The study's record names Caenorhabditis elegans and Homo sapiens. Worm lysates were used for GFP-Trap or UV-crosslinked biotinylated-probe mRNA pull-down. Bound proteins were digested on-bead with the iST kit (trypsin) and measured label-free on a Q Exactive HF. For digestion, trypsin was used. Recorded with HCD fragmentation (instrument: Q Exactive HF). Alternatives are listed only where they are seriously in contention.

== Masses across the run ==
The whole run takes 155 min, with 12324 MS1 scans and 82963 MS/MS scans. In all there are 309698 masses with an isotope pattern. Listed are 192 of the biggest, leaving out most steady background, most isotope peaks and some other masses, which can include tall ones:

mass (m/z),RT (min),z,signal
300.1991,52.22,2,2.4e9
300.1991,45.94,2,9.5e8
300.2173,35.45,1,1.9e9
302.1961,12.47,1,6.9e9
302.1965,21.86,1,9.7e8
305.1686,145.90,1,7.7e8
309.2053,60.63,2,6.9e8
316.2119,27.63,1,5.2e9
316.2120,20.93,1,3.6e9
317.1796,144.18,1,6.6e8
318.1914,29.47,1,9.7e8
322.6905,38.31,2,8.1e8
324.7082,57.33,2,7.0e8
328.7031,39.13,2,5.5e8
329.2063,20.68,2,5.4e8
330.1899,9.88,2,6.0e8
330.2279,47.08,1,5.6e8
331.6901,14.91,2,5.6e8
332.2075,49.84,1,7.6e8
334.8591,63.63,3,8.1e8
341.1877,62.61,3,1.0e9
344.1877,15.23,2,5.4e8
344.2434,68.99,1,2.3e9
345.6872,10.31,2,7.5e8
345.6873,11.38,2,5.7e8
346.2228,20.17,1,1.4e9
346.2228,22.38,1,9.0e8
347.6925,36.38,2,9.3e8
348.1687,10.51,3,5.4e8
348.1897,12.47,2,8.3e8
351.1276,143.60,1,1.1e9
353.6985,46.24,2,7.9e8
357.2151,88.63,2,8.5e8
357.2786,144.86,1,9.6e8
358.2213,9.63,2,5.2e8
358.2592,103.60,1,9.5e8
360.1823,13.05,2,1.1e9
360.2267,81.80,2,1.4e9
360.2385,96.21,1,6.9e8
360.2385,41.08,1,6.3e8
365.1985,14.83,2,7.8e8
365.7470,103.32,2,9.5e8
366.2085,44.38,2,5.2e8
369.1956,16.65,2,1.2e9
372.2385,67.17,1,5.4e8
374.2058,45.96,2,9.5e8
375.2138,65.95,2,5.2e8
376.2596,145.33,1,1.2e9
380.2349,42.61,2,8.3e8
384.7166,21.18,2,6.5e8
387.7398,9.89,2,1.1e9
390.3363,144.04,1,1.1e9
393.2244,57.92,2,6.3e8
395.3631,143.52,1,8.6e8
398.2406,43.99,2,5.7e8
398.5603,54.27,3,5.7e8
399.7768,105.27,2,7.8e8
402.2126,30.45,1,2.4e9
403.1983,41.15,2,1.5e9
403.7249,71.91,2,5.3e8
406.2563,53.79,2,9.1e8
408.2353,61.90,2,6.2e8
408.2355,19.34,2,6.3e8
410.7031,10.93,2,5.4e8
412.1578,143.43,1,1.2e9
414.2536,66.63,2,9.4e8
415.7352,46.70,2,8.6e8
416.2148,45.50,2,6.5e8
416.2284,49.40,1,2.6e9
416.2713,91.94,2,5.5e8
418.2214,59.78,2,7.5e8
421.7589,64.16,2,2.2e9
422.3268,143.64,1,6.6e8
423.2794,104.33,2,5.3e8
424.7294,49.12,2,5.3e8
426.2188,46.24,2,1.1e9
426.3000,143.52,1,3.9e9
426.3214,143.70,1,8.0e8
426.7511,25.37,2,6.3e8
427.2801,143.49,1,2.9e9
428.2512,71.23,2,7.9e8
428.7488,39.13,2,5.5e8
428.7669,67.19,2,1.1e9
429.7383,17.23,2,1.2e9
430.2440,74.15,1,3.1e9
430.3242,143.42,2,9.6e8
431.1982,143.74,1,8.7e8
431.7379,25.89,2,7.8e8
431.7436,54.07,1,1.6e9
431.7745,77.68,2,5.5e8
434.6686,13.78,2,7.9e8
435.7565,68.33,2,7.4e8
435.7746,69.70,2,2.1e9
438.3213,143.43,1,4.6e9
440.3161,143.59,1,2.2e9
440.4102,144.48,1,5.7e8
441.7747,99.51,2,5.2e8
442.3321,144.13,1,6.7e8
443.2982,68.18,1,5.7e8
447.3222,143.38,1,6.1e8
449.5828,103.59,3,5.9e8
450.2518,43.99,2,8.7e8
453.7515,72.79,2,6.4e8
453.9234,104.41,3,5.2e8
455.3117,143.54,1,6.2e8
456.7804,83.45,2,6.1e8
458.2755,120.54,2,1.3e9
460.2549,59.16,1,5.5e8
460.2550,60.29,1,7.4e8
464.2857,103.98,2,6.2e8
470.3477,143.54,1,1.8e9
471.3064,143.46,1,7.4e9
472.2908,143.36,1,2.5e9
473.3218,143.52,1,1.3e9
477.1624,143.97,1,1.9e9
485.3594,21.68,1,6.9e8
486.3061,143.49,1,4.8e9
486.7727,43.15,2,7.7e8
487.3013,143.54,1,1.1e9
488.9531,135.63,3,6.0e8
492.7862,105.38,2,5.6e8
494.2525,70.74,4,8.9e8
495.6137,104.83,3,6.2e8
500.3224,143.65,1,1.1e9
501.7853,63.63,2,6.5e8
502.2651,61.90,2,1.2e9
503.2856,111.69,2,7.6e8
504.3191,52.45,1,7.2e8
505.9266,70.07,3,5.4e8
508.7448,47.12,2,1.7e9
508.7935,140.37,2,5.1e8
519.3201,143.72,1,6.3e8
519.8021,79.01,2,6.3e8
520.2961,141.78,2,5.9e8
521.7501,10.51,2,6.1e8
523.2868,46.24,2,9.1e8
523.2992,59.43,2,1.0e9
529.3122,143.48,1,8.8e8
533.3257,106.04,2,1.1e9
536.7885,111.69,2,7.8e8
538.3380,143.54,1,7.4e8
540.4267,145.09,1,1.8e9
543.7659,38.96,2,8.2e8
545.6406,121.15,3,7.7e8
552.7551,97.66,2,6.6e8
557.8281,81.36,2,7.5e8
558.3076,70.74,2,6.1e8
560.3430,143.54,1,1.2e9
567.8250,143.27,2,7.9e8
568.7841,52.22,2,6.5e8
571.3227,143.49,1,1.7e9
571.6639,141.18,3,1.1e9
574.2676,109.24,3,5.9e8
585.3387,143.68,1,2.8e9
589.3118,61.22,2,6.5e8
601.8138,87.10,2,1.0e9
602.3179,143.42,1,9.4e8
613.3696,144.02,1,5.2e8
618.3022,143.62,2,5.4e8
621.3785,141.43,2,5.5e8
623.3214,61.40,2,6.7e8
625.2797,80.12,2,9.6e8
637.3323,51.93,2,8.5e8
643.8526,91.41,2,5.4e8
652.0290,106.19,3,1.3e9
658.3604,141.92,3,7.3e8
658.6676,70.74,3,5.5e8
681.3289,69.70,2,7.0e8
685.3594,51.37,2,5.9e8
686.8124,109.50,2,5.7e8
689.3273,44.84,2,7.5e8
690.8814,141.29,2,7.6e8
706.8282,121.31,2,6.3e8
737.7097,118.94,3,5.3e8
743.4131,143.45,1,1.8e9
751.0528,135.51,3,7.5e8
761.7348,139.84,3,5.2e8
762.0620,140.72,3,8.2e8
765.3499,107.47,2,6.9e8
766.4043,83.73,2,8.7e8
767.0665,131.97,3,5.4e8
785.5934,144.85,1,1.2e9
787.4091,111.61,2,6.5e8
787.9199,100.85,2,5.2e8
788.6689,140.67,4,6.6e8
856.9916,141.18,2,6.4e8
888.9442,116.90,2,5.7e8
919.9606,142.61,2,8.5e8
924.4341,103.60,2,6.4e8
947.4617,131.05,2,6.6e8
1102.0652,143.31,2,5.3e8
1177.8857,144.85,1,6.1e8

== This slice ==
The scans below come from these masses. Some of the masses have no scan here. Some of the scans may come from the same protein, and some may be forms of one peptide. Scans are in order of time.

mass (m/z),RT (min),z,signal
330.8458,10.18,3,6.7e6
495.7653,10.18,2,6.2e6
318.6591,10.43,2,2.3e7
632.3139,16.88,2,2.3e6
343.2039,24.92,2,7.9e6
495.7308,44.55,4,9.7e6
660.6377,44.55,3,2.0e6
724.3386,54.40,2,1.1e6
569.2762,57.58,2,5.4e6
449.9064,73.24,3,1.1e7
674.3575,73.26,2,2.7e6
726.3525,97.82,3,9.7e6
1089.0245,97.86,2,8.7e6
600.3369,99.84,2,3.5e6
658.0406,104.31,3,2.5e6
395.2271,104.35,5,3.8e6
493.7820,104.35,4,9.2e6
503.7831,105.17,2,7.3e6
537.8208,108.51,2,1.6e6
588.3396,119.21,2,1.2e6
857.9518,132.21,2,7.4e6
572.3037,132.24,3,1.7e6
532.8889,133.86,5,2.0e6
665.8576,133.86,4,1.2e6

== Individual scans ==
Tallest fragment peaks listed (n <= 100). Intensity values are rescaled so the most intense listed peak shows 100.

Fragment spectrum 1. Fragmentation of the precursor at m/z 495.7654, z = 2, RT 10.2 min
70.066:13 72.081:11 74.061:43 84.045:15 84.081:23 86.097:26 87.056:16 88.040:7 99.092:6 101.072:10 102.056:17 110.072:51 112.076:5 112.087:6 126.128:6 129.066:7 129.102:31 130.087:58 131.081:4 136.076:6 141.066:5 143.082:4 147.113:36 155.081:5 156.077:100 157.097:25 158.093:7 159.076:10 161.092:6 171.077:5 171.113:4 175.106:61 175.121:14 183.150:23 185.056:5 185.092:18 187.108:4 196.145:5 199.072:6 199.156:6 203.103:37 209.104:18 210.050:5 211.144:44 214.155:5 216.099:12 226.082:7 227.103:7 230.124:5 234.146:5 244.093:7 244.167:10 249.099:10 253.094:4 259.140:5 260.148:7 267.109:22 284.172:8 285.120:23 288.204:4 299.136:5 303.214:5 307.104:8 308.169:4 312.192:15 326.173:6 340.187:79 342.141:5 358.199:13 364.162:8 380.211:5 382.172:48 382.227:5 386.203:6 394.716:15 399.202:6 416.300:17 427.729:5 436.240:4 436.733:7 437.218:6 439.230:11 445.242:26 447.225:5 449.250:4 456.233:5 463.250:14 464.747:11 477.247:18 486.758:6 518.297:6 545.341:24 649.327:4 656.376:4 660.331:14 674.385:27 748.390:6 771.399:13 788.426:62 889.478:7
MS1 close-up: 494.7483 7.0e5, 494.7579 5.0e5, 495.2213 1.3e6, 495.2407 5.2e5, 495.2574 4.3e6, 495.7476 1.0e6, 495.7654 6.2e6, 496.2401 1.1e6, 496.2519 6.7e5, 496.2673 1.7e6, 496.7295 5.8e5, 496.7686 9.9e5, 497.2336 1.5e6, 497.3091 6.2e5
Match: TTNEELRK
Conf.: firm, 99%
Other candidates: none in contention
From: FACT complex subunit spt-16 (spt-16, Q9N5R9)
Fragment ions:
ion	m/z
a1	74.061
immonium E-H2O	84.045
immonium K-NH3	84.081
immonium L/I	86.097
immonium N	87.056
immonium E	102.056
immonium R-NH3	112.087
y1-H2O	129.102
y1-NH3	130.087
y1	147.113
a2	175.106
b2-H2O	185.092
b2	203.103
b3-H2O	299.136
y2	303.214
y6-NH3^2	386.203
y6^2	394.716
y3	416.300
y7-H2O^2	436.240
y7-NH3^2	436.733
y7^2	445.242
precursor-H2O^2	486.758
y4	545.341
y5-H2O	656.376
y5	674.385
y6-NH3	771.399
y6	788.426
y7	889.478

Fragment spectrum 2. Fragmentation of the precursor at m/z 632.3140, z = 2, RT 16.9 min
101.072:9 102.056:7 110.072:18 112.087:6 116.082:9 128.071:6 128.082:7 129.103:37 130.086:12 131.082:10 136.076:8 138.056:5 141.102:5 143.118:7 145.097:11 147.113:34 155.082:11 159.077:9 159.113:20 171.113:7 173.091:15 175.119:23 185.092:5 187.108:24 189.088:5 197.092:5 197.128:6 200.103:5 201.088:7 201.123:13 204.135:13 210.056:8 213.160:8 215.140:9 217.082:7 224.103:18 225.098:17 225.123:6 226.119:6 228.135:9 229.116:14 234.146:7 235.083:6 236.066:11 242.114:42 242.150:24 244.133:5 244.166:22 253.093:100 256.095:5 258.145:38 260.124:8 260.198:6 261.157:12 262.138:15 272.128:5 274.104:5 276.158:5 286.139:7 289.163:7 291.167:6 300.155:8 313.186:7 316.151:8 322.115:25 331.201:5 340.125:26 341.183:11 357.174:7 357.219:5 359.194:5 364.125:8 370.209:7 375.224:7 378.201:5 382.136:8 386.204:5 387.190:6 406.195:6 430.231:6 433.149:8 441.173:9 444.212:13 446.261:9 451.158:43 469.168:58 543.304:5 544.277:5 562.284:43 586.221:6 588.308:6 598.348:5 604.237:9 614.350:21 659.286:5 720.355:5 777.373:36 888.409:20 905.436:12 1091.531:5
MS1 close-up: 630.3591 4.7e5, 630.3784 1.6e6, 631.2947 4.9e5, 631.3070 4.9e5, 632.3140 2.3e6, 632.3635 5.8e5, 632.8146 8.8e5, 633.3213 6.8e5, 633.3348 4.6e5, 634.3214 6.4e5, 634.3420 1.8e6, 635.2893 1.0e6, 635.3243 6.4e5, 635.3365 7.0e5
Match: ATSVQGSAPSSGSK
Conf.: firm, 99%
Other candidates: none in contention
From: Remorin_C domain-containing protein (hpo-32, P91017)
Fragment ions:
ion	m/z
immonium Q	101.072
y1-H2O	129.103
y1-NH3	130.086
a2	145.097
y1	147.113
b2-H2O	155.082
b2	173.091
y2	234.146
b3-H2O	242.114
b3	260.124
y3	291.167
a4	331.201
b4-H2O	341.183
b4	359.194
y4	378.201
y10-H2O^2	444.212
b6	544.277
y6	562.284
y8	720.355
y9	777.373
y10-NH3	888.409
y10	905.436
y12	1091.531

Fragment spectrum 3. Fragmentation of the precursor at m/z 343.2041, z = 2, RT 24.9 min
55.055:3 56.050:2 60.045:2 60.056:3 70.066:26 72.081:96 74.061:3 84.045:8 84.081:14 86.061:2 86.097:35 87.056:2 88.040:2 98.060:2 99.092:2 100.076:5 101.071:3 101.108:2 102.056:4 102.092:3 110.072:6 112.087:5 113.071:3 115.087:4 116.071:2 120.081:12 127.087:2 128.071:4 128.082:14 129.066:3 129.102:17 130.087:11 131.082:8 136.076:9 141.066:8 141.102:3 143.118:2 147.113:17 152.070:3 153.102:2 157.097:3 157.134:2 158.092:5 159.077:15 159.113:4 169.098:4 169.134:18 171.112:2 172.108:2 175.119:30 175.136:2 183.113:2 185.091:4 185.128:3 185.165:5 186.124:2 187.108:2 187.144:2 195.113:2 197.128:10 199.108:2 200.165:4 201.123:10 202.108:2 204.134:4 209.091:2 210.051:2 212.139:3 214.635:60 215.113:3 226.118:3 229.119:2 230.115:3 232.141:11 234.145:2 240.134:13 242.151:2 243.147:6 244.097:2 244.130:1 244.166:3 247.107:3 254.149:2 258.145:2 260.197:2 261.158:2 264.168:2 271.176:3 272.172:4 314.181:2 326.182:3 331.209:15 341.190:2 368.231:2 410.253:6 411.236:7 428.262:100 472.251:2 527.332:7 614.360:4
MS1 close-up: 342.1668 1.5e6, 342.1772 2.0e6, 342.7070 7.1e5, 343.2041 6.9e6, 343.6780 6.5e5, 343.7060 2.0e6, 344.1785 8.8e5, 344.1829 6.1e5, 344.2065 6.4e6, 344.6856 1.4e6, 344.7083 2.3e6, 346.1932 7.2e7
Match: ASVPVGR
Conf.: good, 90%
Other candidates: none in contention
From: Uncharacterized oxidoreductase F53C11.3 (decr-1.1, Q93761)
Fragment ions:
ion	m/z
immonium S	60.045
immonium P	70.066
immonium V	72.081
immonium R-NH3	112.087
internal-VG-CO	129.102
a2	131.082
b2-H2O	141.066
internal-VG	157.097
y1-NH3	158.092
b2	159.077
internal-SV-CO	159.113
internal-SV-H2O	169.098
internal-VP-CO	169.134
y1	175.119
internal-SV	187.108
internal-VP	197.128
y4^2	214.635
y2-NH3	215.113
y2	232.141
b3-H2O	240.134
internal-PVG	254.149
b3	258.145
y5^2	264.168
y3-NH3	314.181
y3	331.209
y4-H2O	410.253
y4-NH3	411.236
y4	428.262
y5	527.332
y6	614.360

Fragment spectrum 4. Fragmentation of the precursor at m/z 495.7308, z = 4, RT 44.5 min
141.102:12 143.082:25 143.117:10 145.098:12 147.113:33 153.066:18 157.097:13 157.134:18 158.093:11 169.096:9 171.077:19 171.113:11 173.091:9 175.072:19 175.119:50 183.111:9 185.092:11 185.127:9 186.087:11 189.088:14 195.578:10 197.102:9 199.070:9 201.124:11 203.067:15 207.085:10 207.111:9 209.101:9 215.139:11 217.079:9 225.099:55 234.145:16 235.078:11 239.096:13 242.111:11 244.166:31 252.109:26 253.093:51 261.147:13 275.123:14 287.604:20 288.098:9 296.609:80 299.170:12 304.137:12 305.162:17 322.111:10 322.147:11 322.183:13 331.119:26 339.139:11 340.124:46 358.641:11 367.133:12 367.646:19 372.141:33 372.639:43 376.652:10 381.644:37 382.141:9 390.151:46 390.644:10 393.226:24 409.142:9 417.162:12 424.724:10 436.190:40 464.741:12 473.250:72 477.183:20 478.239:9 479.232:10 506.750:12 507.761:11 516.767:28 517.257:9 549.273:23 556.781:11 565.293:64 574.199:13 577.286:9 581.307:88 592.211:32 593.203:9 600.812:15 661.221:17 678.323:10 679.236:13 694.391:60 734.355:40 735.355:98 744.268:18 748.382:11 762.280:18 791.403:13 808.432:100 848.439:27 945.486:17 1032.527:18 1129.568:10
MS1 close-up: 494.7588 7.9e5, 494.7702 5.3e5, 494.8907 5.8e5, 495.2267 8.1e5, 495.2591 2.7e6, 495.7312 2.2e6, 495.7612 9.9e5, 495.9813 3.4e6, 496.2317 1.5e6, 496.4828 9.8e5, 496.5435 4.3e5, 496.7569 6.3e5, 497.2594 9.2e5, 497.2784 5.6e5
Match: DHHSDSTAPSHNLSTAFR
Conf.: firm, 99%
Other candidates: none in contention
From: FACT complex subunit spt-16 (spt-16, Q9N5R9)
Fragment ions:
ion	m/z
internal-AP-CO	141.102
internal-TA-CO	145.098
internal-PS-CO	157.097
y1-NH3	158.093
internal-AP	169.096
internal-ST-H2O	171.077
internal-TA	173.091
internal-SD-CO	175.072
y1	175.119
internal-LS-H2O	183.111
internal-PS	185.092
internal-ST	189.088
b3^2	195.578
internal-LS	201.124
internal-SD	203.067
a2	225.099
b2-H2O	235.078
b4^2	239.096
internal-HN	252.109
b2	253.093
b5-H2O^2	287.604
b5^2	296.609
y2-NH3	305.162
y2	322.183
b6-H2O^2	331.119
internal-SHN	339.139
b6^2	340.124
b3-H2O	372.141
b7-H2O^2	381.644
b3	390.151
b7^2	390.644
y3	393.226
b8-H2O^2	417.162
y8-NH3^2	464.741
y8^2	473.250
b4	477.183
y9-H2O^2	507.761
y9^2	516.767
y10-NH3^2	556.781
y10^2	565.293
b5-H2O	574.199
y5	581.307
b5	592.211
y11^2	600.812
b6-H2O	661.221
b6	679.236
y6	694.391
b7-H2O	762.280
y7-NH3	791.403
y7	808.432
y8	945.486
y9	1032.527
y10	1129.568

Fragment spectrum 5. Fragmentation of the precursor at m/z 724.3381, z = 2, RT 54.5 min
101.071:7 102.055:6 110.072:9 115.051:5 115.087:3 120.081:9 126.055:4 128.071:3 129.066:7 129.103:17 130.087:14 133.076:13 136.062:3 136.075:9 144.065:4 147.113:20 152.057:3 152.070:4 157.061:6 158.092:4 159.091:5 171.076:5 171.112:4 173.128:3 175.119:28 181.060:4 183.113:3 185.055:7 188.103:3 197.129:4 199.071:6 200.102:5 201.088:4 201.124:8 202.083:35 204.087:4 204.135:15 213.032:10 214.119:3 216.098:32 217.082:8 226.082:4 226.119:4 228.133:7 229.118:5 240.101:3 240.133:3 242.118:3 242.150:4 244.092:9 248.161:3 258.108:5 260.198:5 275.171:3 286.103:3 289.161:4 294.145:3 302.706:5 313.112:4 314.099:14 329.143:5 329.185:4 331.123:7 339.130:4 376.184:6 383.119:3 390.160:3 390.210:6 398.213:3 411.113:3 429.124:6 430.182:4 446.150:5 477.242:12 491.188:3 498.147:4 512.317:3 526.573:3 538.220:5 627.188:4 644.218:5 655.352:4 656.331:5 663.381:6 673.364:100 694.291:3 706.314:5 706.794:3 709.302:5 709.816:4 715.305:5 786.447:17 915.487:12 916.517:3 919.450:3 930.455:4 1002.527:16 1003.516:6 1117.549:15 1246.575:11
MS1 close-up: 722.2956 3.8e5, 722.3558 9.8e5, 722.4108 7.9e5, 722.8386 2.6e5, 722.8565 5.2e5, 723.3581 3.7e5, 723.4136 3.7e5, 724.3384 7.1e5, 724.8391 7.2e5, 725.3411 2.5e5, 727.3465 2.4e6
Match: SNEDSELPVSTNR
Conf.: firm, 99%
Other candidates: none in contention
From: E3 ubiquitin-protein ligase listerin (Y54E10A.11, Q65XX2)
Fragment ions:
ion	m/z
immonium E	102.055
y1-NH3	158.092
y1	175.119
b2-NH3	185.055
internal-TN-CO	188.103
internal-PV	197.129
internal-SE-H2O	199.071
b2	202.083
internal-TN	216.098
internal-SE	217.082
internal-NE-H2O	226.082
internal-NE	244.092
y2	289.161
b3-H2O	313.112
b3-NH3	314.099
b3	331.123
y3	390.210
b4-NH3	429.124
b4	446.150
y4	477.242
b6-H2O	644.218
y6-H2O	655.352
y6-NH3	656.331
y6	673.364
y7	786.447
y8	915.487
y9	1002.527
y10	1117.549
y11	1246.575

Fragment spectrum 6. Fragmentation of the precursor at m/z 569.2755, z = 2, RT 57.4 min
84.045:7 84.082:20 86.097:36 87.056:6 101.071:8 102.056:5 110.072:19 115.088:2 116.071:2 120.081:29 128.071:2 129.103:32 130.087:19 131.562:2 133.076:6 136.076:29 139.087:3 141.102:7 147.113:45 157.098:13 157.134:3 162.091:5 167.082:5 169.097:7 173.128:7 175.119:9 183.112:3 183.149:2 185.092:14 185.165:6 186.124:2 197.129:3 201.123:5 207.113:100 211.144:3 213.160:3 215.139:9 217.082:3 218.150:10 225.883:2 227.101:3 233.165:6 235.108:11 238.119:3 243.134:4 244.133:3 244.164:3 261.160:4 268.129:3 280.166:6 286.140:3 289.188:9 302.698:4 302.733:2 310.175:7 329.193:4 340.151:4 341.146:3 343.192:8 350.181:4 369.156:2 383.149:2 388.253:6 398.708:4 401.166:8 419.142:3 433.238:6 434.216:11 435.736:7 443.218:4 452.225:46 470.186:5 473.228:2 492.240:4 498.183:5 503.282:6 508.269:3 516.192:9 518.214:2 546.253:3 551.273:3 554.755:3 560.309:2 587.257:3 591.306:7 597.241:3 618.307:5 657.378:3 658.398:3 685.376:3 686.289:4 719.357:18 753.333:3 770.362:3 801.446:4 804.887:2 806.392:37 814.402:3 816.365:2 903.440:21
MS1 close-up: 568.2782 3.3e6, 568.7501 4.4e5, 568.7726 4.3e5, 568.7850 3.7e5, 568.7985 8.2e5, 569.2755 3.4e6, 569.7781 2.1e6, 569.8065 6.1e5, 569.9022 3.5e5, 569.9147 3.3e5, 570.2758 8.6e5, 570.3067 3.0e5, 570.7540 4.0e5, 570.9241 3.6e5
Match: SFPSTDDVAAK
Conf.: firm, 99%
Other candidates: none in contention
From: Succinate dehydrogenase [ubiquinone] iron-sulfur subunit, mitochondrial (sdhb-1, Q09545)
Fragment ions:
ion	m/z
immonium K-NH3	84.082
immonium F	120.081
y1-H2O	129.103
y1-NH3	130.087
y1	147.113
internal-PS-CO	157.098
internal-PS-H2O	167.082
internal-PS	185.092
y2-NH3	201.123
a2	207.113
internal-TD	217.082
y2	218.150
b2	235.108
internal-PST-H2O	268.129
internal-PST	286.140
y3	289.188
y4	388.253
internal-PSTD	401.166
internal-STDD	419.142
y9-H2O^2	443.218
y9^2	452.225
y5	503.282
internal-PSTDD	516.192
y6	618.307
y7	719.357
y8	806.392
y9	903.440

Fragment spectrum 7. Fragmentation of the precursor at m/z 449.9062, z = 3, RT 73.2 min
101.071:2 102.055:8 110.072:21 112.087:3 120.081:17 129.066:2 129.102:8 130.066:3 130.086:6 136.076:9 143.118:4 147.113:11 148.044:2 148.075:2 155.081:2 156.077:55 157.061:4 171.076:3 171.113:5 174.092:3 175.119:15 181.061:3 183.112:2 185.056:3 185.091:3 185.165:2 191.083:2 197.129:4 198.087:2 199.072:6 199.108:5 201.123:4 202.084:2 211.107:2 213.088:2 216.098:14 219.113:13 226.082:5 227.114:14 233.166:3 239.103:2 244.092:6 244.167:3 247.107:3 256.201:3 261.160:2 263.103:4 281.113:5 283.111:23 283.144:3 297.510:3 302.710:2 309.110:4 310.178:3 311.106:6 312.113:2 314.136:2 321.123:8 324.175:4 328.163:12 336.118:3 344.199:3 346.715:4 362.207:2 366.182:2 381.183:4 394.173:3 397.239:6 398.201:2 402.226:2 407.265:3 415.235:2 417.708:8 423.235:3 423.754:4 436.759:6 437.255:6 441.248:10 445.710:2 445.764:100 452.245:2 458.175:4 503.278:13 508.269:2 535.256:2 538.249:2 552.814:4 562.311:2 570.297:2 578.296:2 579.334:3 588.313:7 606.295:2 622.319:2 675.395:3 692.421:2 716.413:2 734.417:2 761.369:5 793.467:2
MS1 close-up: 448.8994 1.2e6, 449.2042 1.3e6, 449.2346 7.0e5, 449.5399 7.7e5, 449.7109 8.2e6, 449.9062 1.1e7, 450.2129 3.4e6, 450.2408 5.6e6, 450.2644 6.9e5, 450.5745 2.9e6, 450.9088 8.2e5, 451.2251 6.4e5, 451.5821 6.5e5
Match: NEVDPTLTFRR
Conf.: firm, 99%
Other candidates: none in contention
From: Succinate dehydrogenase [ubiquinone] iron-sulfur subunit, mitochondrial (sdhb-1, Q09545)
Fragment ions:
ion	m/z
immonium E	102.055
immonium R-NH3	112.087
immonium F	120.081
y1	175.119
a2	216.098
b2-H2O	226.082
b2	244.092
internal-DPT	314.136
internal-LTF-H2O	344.199
y5^2	346.715
internal-LTF	362.207
y6^2	397.239
y7-H2O^2	436.759
y7-NH3^2	437.255
y7^2	445.764
y8^2	503.278
y9^2	552.814
y4-NH3	562.311
b10-H2O^2	578.296
y4	579.334
y5-NH3	675.395
y5	692.421
internal-PTLTFR	716.413
y6	793.467

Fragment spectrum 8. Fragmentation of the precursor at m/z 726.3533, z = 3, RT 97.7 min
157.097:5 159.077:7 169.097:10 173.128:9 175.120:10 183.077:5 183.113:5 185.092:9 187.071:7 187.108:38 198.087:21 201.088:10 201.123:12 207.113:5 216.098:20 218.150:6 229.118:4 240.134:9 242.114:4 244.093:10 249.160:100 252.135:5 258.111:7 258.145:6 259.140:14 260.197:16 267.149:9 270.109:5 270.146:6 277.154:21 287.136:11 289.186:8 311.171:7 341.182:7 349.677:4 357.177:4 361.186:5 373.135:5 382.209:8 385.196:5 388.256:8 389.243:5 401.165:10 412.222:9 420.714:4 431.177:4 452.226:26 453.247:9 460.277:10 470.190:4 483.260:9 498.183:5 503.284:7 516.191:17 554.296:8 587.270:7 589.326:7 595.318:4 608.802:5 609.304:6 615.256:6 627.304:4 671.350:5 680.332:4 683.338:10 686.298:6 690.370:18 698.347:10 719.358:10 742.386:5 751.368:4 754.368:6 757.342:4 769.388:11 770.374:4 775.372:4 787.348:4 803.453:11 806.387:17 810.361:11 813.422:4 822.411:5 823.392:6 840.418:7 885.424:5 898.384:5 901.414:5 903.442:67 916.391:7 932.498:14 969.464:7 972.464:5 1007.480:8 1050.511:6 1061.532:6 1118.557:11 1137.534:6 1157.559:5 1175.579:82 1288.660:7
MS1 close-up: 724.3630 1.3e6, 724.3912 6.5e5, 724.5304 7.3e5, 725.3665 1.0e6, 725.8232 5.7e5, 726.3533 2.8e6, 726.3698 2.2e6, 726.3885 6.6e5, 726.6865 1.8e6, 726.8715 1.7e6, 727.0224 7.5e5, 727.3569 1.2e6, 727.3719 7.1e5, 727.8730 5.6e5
Compared with scan 6, the neutral mass is about 1039.50 Da heavier. The peaks in common include that scan's y2, y3, y4, y5, y7, y8, y9 and y9^2.
Match: ASGAPATAAAAEASFPSTDDVAAK
Conf.: firm, 99%
Other candidates: none in contention
From: Succinate dehydrogenase [ubiquinone] iron-sulfur subunit, mitochondrial (sdhb-1, Q09545)
Fragment ions:
ion	m/z
b2	159.077
b3-H2O	198.087
y2-NH3	201.123
b3	216.098
y2	218.150
internal-APA	240.134
internal-PAT-H2O	252.135
a4	259.140
internal-PAT	270.146
b4	287.136
y3	289.186
internal-APAT	341.182
internal-DVAA	357.177
y4	388.256
internal-PSTD	401.165
internal-PATAA	412.222
internal-TDDV	431.177
y9^2	452.226
internal-PATAAA	483.260
y5	503.284
internal-PSTDD	516.191
b8-H2O	609.304
b8	627.304
b9-H2O	680.332
b9	698.347
y7	719.358
b10-H2O	751.368
b10	769.388
y8	806.387
b11-H2O	822.411
b11	840.418
y9-H2O	885.424
y9	903.442
b12	969.464
y21-H2O^2	972.464
y10	1050.511
y11	1137.534

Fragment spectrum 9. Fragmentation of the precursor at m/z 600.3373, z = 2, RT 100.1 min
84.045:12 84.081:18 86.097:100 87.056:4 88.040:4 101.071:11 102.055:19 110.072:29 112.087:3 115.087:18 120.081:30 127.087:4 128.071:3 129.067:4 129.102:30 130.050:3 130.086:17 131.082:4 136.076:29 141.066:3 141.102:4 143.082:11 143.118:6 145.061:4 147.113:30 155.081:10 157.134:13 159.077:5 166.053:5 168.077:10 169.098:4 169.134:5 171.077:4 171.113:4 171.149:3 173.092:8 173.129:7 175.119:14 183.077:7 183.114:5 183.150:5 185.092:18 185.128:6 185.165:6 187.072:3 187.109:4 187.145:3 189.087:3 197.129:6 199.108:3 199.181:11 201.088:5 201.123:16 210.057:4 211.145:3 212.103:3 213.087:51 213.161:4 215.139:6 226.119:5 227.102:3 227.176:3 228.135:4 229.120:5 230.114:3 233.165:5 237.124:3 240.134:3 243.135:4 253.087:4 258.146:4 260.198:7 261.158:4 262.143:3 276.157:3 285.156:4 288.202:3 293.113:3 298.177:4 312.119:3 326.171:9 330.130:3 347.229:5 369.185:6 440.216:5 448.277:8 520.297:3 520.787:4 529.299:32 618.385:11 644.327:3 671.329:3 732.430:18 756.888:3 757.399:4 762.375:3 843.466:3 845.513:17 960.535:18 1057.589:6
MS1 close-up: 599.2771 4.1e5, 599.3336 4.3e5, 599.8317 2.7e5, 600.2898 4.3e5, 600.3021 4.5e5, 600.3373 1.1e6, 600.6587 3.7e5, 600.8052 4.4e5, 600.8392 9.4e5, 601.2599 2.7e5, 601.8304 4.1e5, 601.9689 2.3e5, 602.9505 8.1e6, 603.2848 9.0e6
Match: AAPDINGLTSLK
Conf.: firm, 99%
Other candidates: none in contention
From: Probable splicing factor, arginine/serine-rich 4 (rsp-4, Q09511)
Fragment ions:
ion	m/z
immonium K-NH3	84.081
immonium L/I	86.097
immonium N	87.056
immonium D	88.040
a2	115.087
y1-H2O	129.102
y1-NH3	130.086
b2	143.082
y1	147.113
b3	240.134
y2	260.198
internal-ING	285.156
internal-PDI	326.171
y3	347.229
internal-PDIN	440.216
y4	448.277
y10-H2O^2	520.297
y10-NH3^2	520.787
y10^2	529.299
y6	618.385
y7	732.430
y8	845.513
y9	960.535
y10	1057.589

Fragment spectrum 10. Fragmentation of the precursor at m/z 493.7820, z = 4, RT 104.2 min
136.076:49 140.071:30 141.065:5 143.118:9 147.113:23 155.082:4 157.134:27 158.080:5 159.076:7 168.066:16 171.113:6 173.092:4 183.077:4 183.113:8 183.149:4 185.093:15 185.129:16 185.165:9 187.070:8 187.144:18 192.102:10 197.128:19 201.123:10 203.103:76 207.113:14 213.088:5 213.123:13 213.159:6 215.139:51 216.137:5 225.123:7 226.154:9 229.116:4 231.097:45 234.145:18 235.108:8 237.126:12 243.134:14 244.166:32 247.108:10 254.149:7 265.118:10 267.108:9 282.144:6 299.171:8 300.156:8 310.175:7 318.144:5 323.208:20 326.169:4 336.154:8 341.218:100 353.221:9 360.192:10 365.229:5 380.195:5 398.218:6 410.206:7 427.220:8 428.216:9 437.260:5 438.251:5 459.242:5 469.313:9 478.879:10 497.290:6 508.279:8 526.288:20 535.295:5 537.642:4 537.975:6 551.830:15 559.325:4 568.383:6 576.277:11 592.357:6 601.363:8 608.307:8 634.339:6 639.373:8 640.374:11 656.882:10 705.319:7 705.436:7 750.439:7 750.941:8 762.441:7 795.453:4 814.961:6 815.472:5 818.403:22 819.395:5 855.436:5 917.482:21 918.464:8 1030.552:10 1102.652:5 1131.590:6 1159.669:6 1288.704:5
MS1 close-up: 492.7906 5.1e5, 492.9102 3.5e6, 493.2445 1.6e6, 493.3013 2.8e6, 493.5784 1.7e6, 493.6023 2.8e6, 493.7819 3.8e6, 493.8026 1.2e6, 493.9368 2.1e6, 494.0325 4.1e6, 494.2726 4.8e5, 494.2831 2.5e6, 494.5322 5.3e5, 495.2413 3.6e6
Match: TEIEGLQVHFLHVKPPK
Conf.: firm, 99%
Other candidates: none in contention
From: Epoxide hydrolase (CELE_W01A11.1, Q23068)
Fragment ions:
ion	m/z
y1	147.113
y3^2	171.113
a2	203.103
b2-H2O	213.088
y2-H2O	226.154
b2	231.097
y2	244.166
internal-IEG-H2O	282.144
internal-GLQ	299.171
internal-IEG	300.156
y3-H2O	323.208
b3-H2O	326.169
y3	341.218
y6^2	353.221
internal-HVK	365.229
internal-HFL	398.218
internal-EGLQ	428.216
y4	469.313
internal-VHFL	497.290
y9^2	551.830
y5	568.383
y10^2	601.363
b11^2	634.339
y11-NH3^2	656.882
y6	705.436
y13^2	750.439
y13^2 13C	750.941
y14^2	814.961
y9	1102.652

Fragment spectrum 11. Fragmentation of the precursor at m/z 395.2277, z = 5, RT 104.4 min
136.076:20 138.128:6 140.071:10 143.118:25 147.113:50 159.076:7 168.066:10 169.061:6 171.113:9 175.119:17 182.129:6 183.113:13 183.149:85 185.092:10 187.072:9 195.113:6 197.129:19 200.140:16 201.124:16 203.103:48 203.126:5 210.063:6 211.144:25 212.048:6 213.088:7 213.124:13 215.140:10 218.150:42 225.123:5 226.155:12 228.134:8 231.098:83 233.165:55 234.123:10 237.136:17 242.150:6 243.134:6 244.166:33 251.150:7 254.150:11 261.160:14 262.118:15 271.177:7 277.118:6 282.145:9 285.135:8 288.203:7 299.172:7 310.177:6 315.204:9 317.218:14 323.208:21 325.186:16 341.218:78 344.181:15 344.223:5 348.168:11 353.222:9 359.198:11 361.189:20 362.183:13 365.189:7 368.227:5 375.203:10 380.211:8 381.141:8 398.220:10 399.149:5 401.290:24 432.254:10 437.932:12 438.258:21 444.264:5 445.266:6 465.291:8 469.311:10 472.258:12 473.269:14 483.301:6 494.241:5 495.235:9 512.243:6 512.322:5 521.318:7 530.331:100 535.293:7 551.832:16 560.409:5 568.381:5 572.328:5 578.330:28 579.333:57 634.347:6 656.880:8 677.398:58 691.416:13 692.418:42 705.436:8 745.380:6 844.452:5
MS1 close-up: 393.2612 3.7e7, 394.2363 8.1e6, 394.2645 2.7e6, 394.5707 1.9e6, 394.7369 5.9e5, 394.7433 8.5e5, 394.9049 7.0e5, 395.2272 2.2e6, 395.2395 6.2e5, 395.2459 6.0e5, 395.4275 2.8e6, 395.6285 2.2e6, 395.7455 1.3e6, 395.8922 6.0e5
Same neutral mass as scan 10, at another charge and at about the same time. Shared peaks include that scan's y2, y3, y3^2, y4, y5, y6, y6^2 and y9^2.
Match: TEIEGLQVHFLHVKPPK
Conf.: firm, 99%
Other candidates: none in contention
From: Epoxide hydrolase (CELE_W01A11.1, Q23068)
Fragment ions:
ion	m/z
y1	147.113
y3^2	171.113
a2	203.103
b2-H2O	213.088
y2-H2O	226.155
b2	231.098
y2	244.166
internal-GLQ	299.172
y3-H2O	323.208
y3	341.218
b3	344.181
y6^2	353.222
y9^3	368.227
internal-HFL	398.220
y4	469.311
y8^2	483.301
y9^2	551.832
y5	568.381
b11^2	634.347
y11-NH3^2	656.880
y6	705.436

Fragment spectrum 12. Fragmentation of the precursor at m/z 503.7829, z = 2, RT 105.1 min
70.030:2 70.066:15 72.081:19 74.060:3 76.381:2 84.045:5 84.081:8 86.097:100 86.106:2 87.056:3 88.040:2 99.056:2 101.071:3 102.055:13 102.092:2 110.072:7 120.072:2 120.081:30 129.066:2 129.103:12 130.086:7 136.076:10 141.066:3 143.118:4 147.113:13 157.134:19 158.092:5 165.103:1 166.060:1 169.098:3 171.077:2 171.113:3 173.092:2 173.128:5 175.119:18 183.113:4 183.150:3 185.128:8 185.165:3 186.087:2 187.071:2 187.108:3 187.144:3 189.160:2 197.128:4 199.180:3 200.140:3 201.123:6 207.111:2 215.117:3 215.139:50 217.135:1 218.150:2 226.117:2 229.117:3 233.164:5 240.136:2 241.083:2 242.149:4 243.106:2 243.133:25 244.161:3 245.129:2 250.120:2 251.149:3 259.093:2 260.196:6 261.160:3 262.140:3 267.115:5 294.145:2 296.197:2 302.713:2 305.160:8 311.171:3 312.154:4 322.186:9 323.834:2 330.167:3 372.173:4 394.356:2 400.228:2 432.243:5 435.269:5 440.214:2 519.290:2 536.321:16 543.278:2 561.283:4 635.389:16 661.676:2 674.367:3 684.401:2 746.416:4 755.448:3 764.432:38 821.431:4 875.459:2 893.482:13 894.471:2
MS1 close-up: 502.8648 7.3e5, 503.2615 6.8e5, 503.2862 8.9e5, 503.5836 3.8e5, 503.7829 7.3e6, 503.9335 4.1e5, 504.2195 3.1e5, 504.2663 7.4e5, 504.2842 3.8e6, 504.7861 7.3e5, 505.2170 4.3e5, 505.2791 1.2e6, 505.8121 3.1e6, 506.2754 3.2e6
Match: LEEVTLFR
Conf.: firm, 99%
Other candidates: none in contention
From: TransThyretin-Related family domain (CELE_F17E9.3, O61523)
Fragment ions:
ion	m/z
immonium V	72.081
immonium T	74.060
immonium E-H2O	84.045
immonium L/I	86.097
immonium E	102.055
immonium F	120.081
y1-NH3	158.092
internal-VT-CO	173.128
y1	175.119
internal-VT-H2O	183.113
internal-VT	201.123
a2	215.139
internal-EV	229.117
internal-LF-CO	233.164
internal-EE-H2O	241.083
b2	243.133
internal-EE	259.093
internal-LF	261.160
y2-NH3	305.160
internal-EVT-H2O	312.154
y2	322.186
internal-EVT	330.167
b3	372.173
y3	435.269
y4-NH3	519.290
y4	536.321
y5	635.389
y6-H2O	746.416
y6	764.432
y7-H2O	875.459
y7	893.482

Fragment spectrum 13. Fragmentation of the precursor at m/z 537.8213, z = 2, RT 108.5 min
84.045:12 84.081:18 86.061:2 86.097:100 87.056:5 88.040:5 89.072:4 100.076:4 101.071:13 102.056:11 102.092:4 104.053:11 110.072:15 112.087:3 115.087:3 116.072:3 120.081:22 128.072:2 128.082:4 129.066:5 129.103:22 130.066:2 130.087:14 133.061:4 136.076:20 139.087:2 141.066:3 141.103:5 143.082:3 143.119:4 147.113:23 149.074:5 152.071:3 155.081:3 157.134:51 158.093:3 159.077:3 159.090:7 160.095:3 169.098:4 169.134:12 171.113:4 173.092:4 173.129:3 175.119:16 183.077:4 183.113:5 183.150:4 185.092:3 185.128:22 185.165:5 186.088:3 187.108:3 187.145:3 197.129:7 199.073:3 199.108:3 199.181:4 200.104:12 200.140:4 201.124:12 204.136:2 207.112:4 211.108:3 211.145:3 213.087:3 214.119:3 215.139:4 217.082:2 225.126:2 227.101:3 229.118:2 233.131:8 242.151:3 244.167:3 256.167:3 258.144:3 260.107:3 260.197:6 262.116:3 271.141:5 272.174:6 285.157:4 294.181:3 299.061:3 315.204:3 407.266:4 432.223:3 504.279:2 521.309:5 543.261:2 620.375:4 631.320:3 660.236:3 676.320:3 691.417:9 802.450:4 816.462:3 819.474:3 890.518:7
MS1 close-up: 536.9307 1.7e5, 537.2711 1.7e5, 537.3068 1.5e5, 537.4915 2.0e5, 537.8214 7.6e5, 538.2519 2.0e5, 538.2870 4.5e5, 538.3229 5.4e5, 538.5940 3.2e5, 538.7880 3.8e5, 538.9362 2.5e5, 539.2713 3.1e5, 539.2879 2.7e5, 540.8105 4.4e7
Match: AIAQAVNFLK
Conf.: firm, 99%
Other candidates: none in contention
From: E3 ubiquitin-protein ligase listerin (Y54E10A.11, Q65XX2)
Fragment ions:
ion	m/z
immonium Q-NH3	84.045
immonium K-NH3	84.081
immonium L/I	86.097
immonium N	87.056
immonium Q	101.071
immonium F	120.081
y1-H2O	129.103
y1-NH3	130.087
y1	147.113
a2	157.134
b2	185.128
b3	256.167
y2	260.197
internal-AQA	271.141
internal-AVN	285.157
y3	407.266
internal-AVNF	432.223
y4-NH3	504.279
y4	521.309
y5	620.375
y6	691.417
y7-NH3	802.450
y7	819.474
y8	890.518

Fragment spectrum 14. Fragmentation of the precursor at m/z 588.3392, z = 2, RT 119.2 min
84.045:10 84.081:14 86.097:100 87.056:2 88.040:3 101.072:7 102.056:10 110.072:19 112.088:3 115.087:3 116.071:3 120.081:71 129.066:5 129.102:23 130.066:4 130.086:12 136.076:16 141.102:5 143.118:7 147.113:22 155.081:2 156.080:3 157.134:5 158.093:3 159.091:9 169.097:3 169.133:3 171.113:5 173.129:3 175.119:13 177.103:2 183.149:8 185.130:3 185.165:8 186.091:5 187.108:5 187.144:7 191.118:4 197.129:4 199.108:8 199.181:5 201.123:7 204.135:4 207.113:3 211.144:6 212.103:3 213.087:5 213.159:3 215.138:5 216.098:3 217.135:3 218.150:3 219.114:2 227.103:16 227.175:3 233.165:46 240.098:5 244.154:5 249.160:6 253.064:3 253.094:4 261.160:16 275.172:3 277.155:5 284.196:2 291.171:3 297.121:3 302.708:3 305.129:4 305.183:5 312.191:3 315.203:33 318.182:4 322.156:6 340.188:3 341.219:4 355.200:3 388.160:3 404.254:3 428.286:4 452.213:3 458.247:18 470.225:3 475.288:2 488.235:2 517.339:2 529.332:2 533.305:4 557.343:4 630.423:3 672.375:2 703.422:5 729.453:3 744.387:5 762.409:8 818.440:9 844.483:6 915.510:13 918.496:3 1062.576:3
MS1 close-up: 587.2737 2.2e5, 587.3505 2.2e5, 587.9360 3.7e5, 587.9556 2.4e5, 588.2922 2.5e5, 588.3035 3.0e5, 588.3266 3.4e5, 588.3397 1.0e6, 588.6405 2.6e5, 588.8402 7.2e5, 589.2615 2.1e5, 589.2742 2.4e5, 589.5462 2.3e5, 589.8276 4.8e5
Match: LFADSLTLPAK
Conf.: firm, 99%
Other candidates: none in contention
From: E3 ubiquitin-protein ligase listerin (Y54E10A.11, Q65XX2)
Fragment ions:
ion	m/z
immonium K-NH3	84.081
immonium L/I	86.097
immonium D	88.040
immonium F	120.081
y1-H2O	129.102
y1-NH3	130.086
internal-PA-CO	141.102
y1	147.113
internal-PA	169.097
internal-LP-CO	183.149
internal-LT-CO	187.144
internal-FA-CO	191.118
internal-LT-H2O	197.129
y2-NH3	201.123
internal-LP	211.144
internal-LT	215.138
y2	218.150
internal-FA	219.114
a2	233.165
b2	261.160
internal-TLP	312.191
y3	315.203
y4	428.286
y5	529.332
y7	729.453
y8	844.483
y9	915.510
y10	1062.576

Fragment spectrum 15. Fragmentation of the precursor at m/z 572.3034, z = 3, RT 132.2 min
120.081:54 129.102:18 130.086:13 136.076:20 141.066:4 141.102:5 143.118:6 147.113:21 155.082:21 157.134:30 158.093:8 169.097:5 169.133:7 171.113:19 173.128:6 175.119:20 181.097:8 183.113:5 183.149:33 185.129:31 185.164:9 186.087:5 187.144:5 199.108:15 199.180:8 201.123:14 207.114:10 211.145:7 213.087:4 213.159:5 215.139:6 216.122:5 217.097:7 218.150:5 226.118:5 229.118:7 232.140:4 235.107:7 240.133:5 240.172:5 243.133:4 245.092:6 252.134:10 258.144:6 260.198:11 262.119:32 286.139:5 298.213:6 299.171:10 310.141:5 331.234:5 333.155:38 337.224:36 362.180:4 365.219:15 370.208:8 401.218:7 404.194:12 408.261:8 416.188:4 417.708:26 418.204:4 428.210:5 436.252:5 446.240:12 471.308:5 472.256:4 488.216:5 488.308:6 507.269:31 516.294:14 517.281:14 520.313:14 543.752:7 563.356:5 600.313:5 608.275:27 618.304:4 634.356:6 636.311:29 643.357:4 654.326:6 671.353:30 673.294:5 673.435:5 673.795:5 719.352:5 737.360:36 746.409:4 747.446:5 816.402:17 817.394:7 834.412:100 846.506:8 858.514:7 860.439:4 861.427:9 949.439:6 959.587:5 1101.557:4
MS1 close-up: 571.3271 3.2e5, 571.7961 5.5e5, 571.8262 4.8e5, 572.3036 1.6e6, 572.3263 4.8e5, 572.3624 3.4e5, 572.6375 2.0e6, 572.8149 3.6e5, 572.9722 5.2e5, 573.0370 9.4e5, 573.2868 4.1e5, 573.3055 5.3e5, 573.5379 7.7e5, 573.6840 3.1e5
Match: FNAIAPGPIPTEGAFGR
Conf.: firm, 99%
Other candidates: none in contention
From: Uncharacterized oxidoreductase F53C11.3 (decr-1.1, Q93761)
Fragment ions:
ion	m/z
immonium F	120.081
internal-AP-CO	141.102
internal-PG	155.082
internal-AI-CO	157.134
y1-NH3	158.093
internal-AP	169.097
internal-PT-CO	171.113
y1	175.119
internal-PT-H2O	181.097
internal-PI-CO	183.149
internal-AI	185.129
internal-NA	186.087
internal-PT	199.108
internal-PI	211.145
internal-APG	226.118
y2	232.140
b2-NH3	245.092
internal-PGP	252.134
b2	262.119
internal-NAI	299.171
b3	333.155
y3-NH3	362.180
internal-PGPI	365.219
internal-NAIA	370.208
y8^2	417.708
b4	446.240
y5	507.269
b5	517.281
y6-H2O	618.304
y6	636.311
a7	643.357
b7-NH3	654.326
b7	671.353
y7-H2O	719.352
y7	737.360
y8-H2O	816.402
y8-NH3	817.394
y8	834.412
y11	1101.557

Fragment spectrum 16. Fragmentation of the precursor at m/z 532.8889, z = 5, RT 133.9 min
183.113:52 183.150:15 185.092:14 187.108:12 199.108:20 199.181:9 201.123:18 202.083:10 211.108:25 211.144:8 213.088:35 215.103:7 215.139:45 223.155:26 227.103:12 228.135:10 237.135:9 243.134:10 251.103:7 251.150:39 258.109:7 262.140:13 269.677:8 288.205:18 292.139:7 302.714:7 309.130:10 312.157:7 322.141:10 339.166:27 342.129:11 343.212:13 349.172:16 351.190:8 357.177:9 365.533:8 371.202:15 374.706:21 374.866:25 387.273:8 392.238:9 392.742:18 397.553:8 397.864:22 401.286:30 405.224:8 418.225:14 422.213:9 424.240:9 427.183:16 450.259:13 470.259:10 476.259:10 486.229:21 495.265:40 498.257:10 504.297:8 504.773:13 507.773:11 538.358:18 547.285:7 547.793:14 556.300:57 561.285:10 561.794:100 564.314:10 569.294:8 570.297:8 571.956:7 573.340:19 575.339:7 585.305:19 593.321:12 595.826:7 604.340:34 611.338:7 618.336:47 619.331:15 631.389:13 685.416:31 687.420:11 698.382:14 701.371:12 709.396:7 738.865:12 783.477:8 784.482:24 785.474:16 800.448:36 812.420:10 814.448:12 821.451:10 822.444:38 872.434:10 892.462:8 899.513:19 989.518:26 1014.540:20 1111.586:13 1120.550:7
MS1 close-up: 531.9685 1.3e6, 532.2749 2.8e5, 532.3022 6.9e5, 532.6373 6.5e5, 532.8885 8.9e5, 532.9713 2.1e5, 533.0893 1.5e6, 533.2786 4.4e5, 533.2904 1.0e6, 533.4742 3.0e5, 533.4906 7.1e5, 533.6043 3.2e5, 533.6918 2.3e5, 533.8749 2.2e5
Match: HLELAHLHGNLLSNPDVDFHIIR
Conf.: firm, 99%
Other candidates: none in contention
From: E3 ubiquitin-protein ligase listerin (Y54E10A.11, Q65XX2)
Fragment ions:
ion	m/z
a2	223.155
b2	251.150
y4^2	269.677
y2	288.205
internal-HGN	309.130
internal-PDV	312.157
y5^2	343.212
b6^2	351.190
y9^3	371.202
b10^3	374.866
y3	401.286
internal-LHGN	422.213
internal-PDVD	427.183
y7^2	450.259
b8^2	476.259
b9^2	504.773
y8^2	507.773
y9^2	556.300
b10^2	561.794
b5	564.314
b11^2	618.336
y5	685.416
b6	701.371
b13-H2O^2	709.396
y6	800.448
y7	899.513
y8	1014.540
y9	1111.586
Likely interfering peptide: KVPDEIEPLADVLR, charge 3, m/z 531.97; its peaks: y3 387.273, b5 569.294, y5 573.340, y7 783.477

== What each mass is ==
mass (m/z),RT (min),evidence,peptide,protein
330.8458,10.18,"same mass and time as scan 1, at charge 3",TTNEELRK,spt-16
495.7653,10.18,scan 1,TTNEELRK,spt-16
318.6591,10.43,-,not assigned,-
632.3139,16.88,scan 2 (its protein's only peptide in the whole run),ATSVQGSAPSSGSK,hpo-32 (rests on one peptide)
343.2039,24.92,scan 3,ASVPVGR,decr-1.1
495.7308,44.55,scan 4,DHHSDSTAPSHNLSTAFR,spt-16
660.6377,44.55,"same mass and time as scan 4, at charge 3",DHHSDSTAPSHNLSTAFR,spt-16
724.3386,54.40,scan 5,SNEDSELPVSTNR,Y54E10A.11
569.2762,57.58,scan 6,SFPSTDDVAAK,sdhb-1
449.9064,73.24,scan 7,NEVDPTLTFRR,sdhb-1
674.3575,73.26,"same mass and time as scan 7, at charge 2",NEVDPTLTFRR,sdhb-1
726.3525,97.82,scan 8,ASGAPATAAAAEASFPSTDDVAAK,sdhb-1
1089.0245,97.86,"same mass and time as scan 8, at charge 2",ASGAPATAAAAEASFPSTDDVAAK,sdhb-1
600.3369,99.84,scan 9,AAPDINGLTSLK,rsp-4
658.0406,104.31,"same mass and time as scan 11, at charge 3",TEIEGLQVHFLHVKPPK,Epoxide hydrolase (Q23068)
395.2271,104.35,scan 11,TEIEGLQVHFLHVKPPK,Epoxide hydrolase (Q23068)
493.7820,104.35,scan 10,TEIEGLQVHFLHVKPPK,Epoxide hydrolase (Q23068)
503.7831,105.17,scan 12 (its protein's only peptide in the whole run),LEEVTLFR,TransThyretin-Related family domain (O61523) (rests on one peptide)
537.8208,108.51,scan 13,AIAQAVNFLK,Y54E10A.11
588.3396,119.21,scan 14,LFADSLTLPAK,Y54E10A.11
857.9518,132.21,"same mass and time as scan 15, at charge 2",FNAIAPGPIPTEGAFGR,decr-1.1
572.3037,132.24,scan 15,FNAIAPGPIPTEGAFGR,decr-1.1
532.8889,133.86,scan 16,HLELAHLHGNLLSNPDVDFHIIR,Y54E10A.11
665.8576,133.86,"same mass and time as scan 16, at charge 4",HLELAHLHGNLLSNPDVDFHIIR,Y54E10A.11

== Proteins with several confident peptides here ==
- Scans 1 and 4: 2 peptides of FACT complex subunit spt-16 (spt-16, Q9N5R9). These scans cover residues 468-475 and 606-623 of its 1030 residues.
- Scans 3 and 15: 2 peptides of Uncharacterized oxidoreductase F53C11.3 (decr-1.1, Q93761). These scans cover residues 203-219 and 234-240 of its 313 residues.
- Scans 5, 13, 14 and 16: 4 peptides of E3 ubiquitin-protein ligase listerin (Y54E10A.11, Q65XX2). These scans cover residues 479-512, 609-618 and 1127-1139 of its 1446 residues.
- Scans 6, 7 and 8: 3 peptides of Succinate dehydrogenase [ubiquinone] iron-sulfur subunit, mitochondrial (sdhb-1, Q09545). These scans cover residues 22-45 and 95-105 of its 298 residues.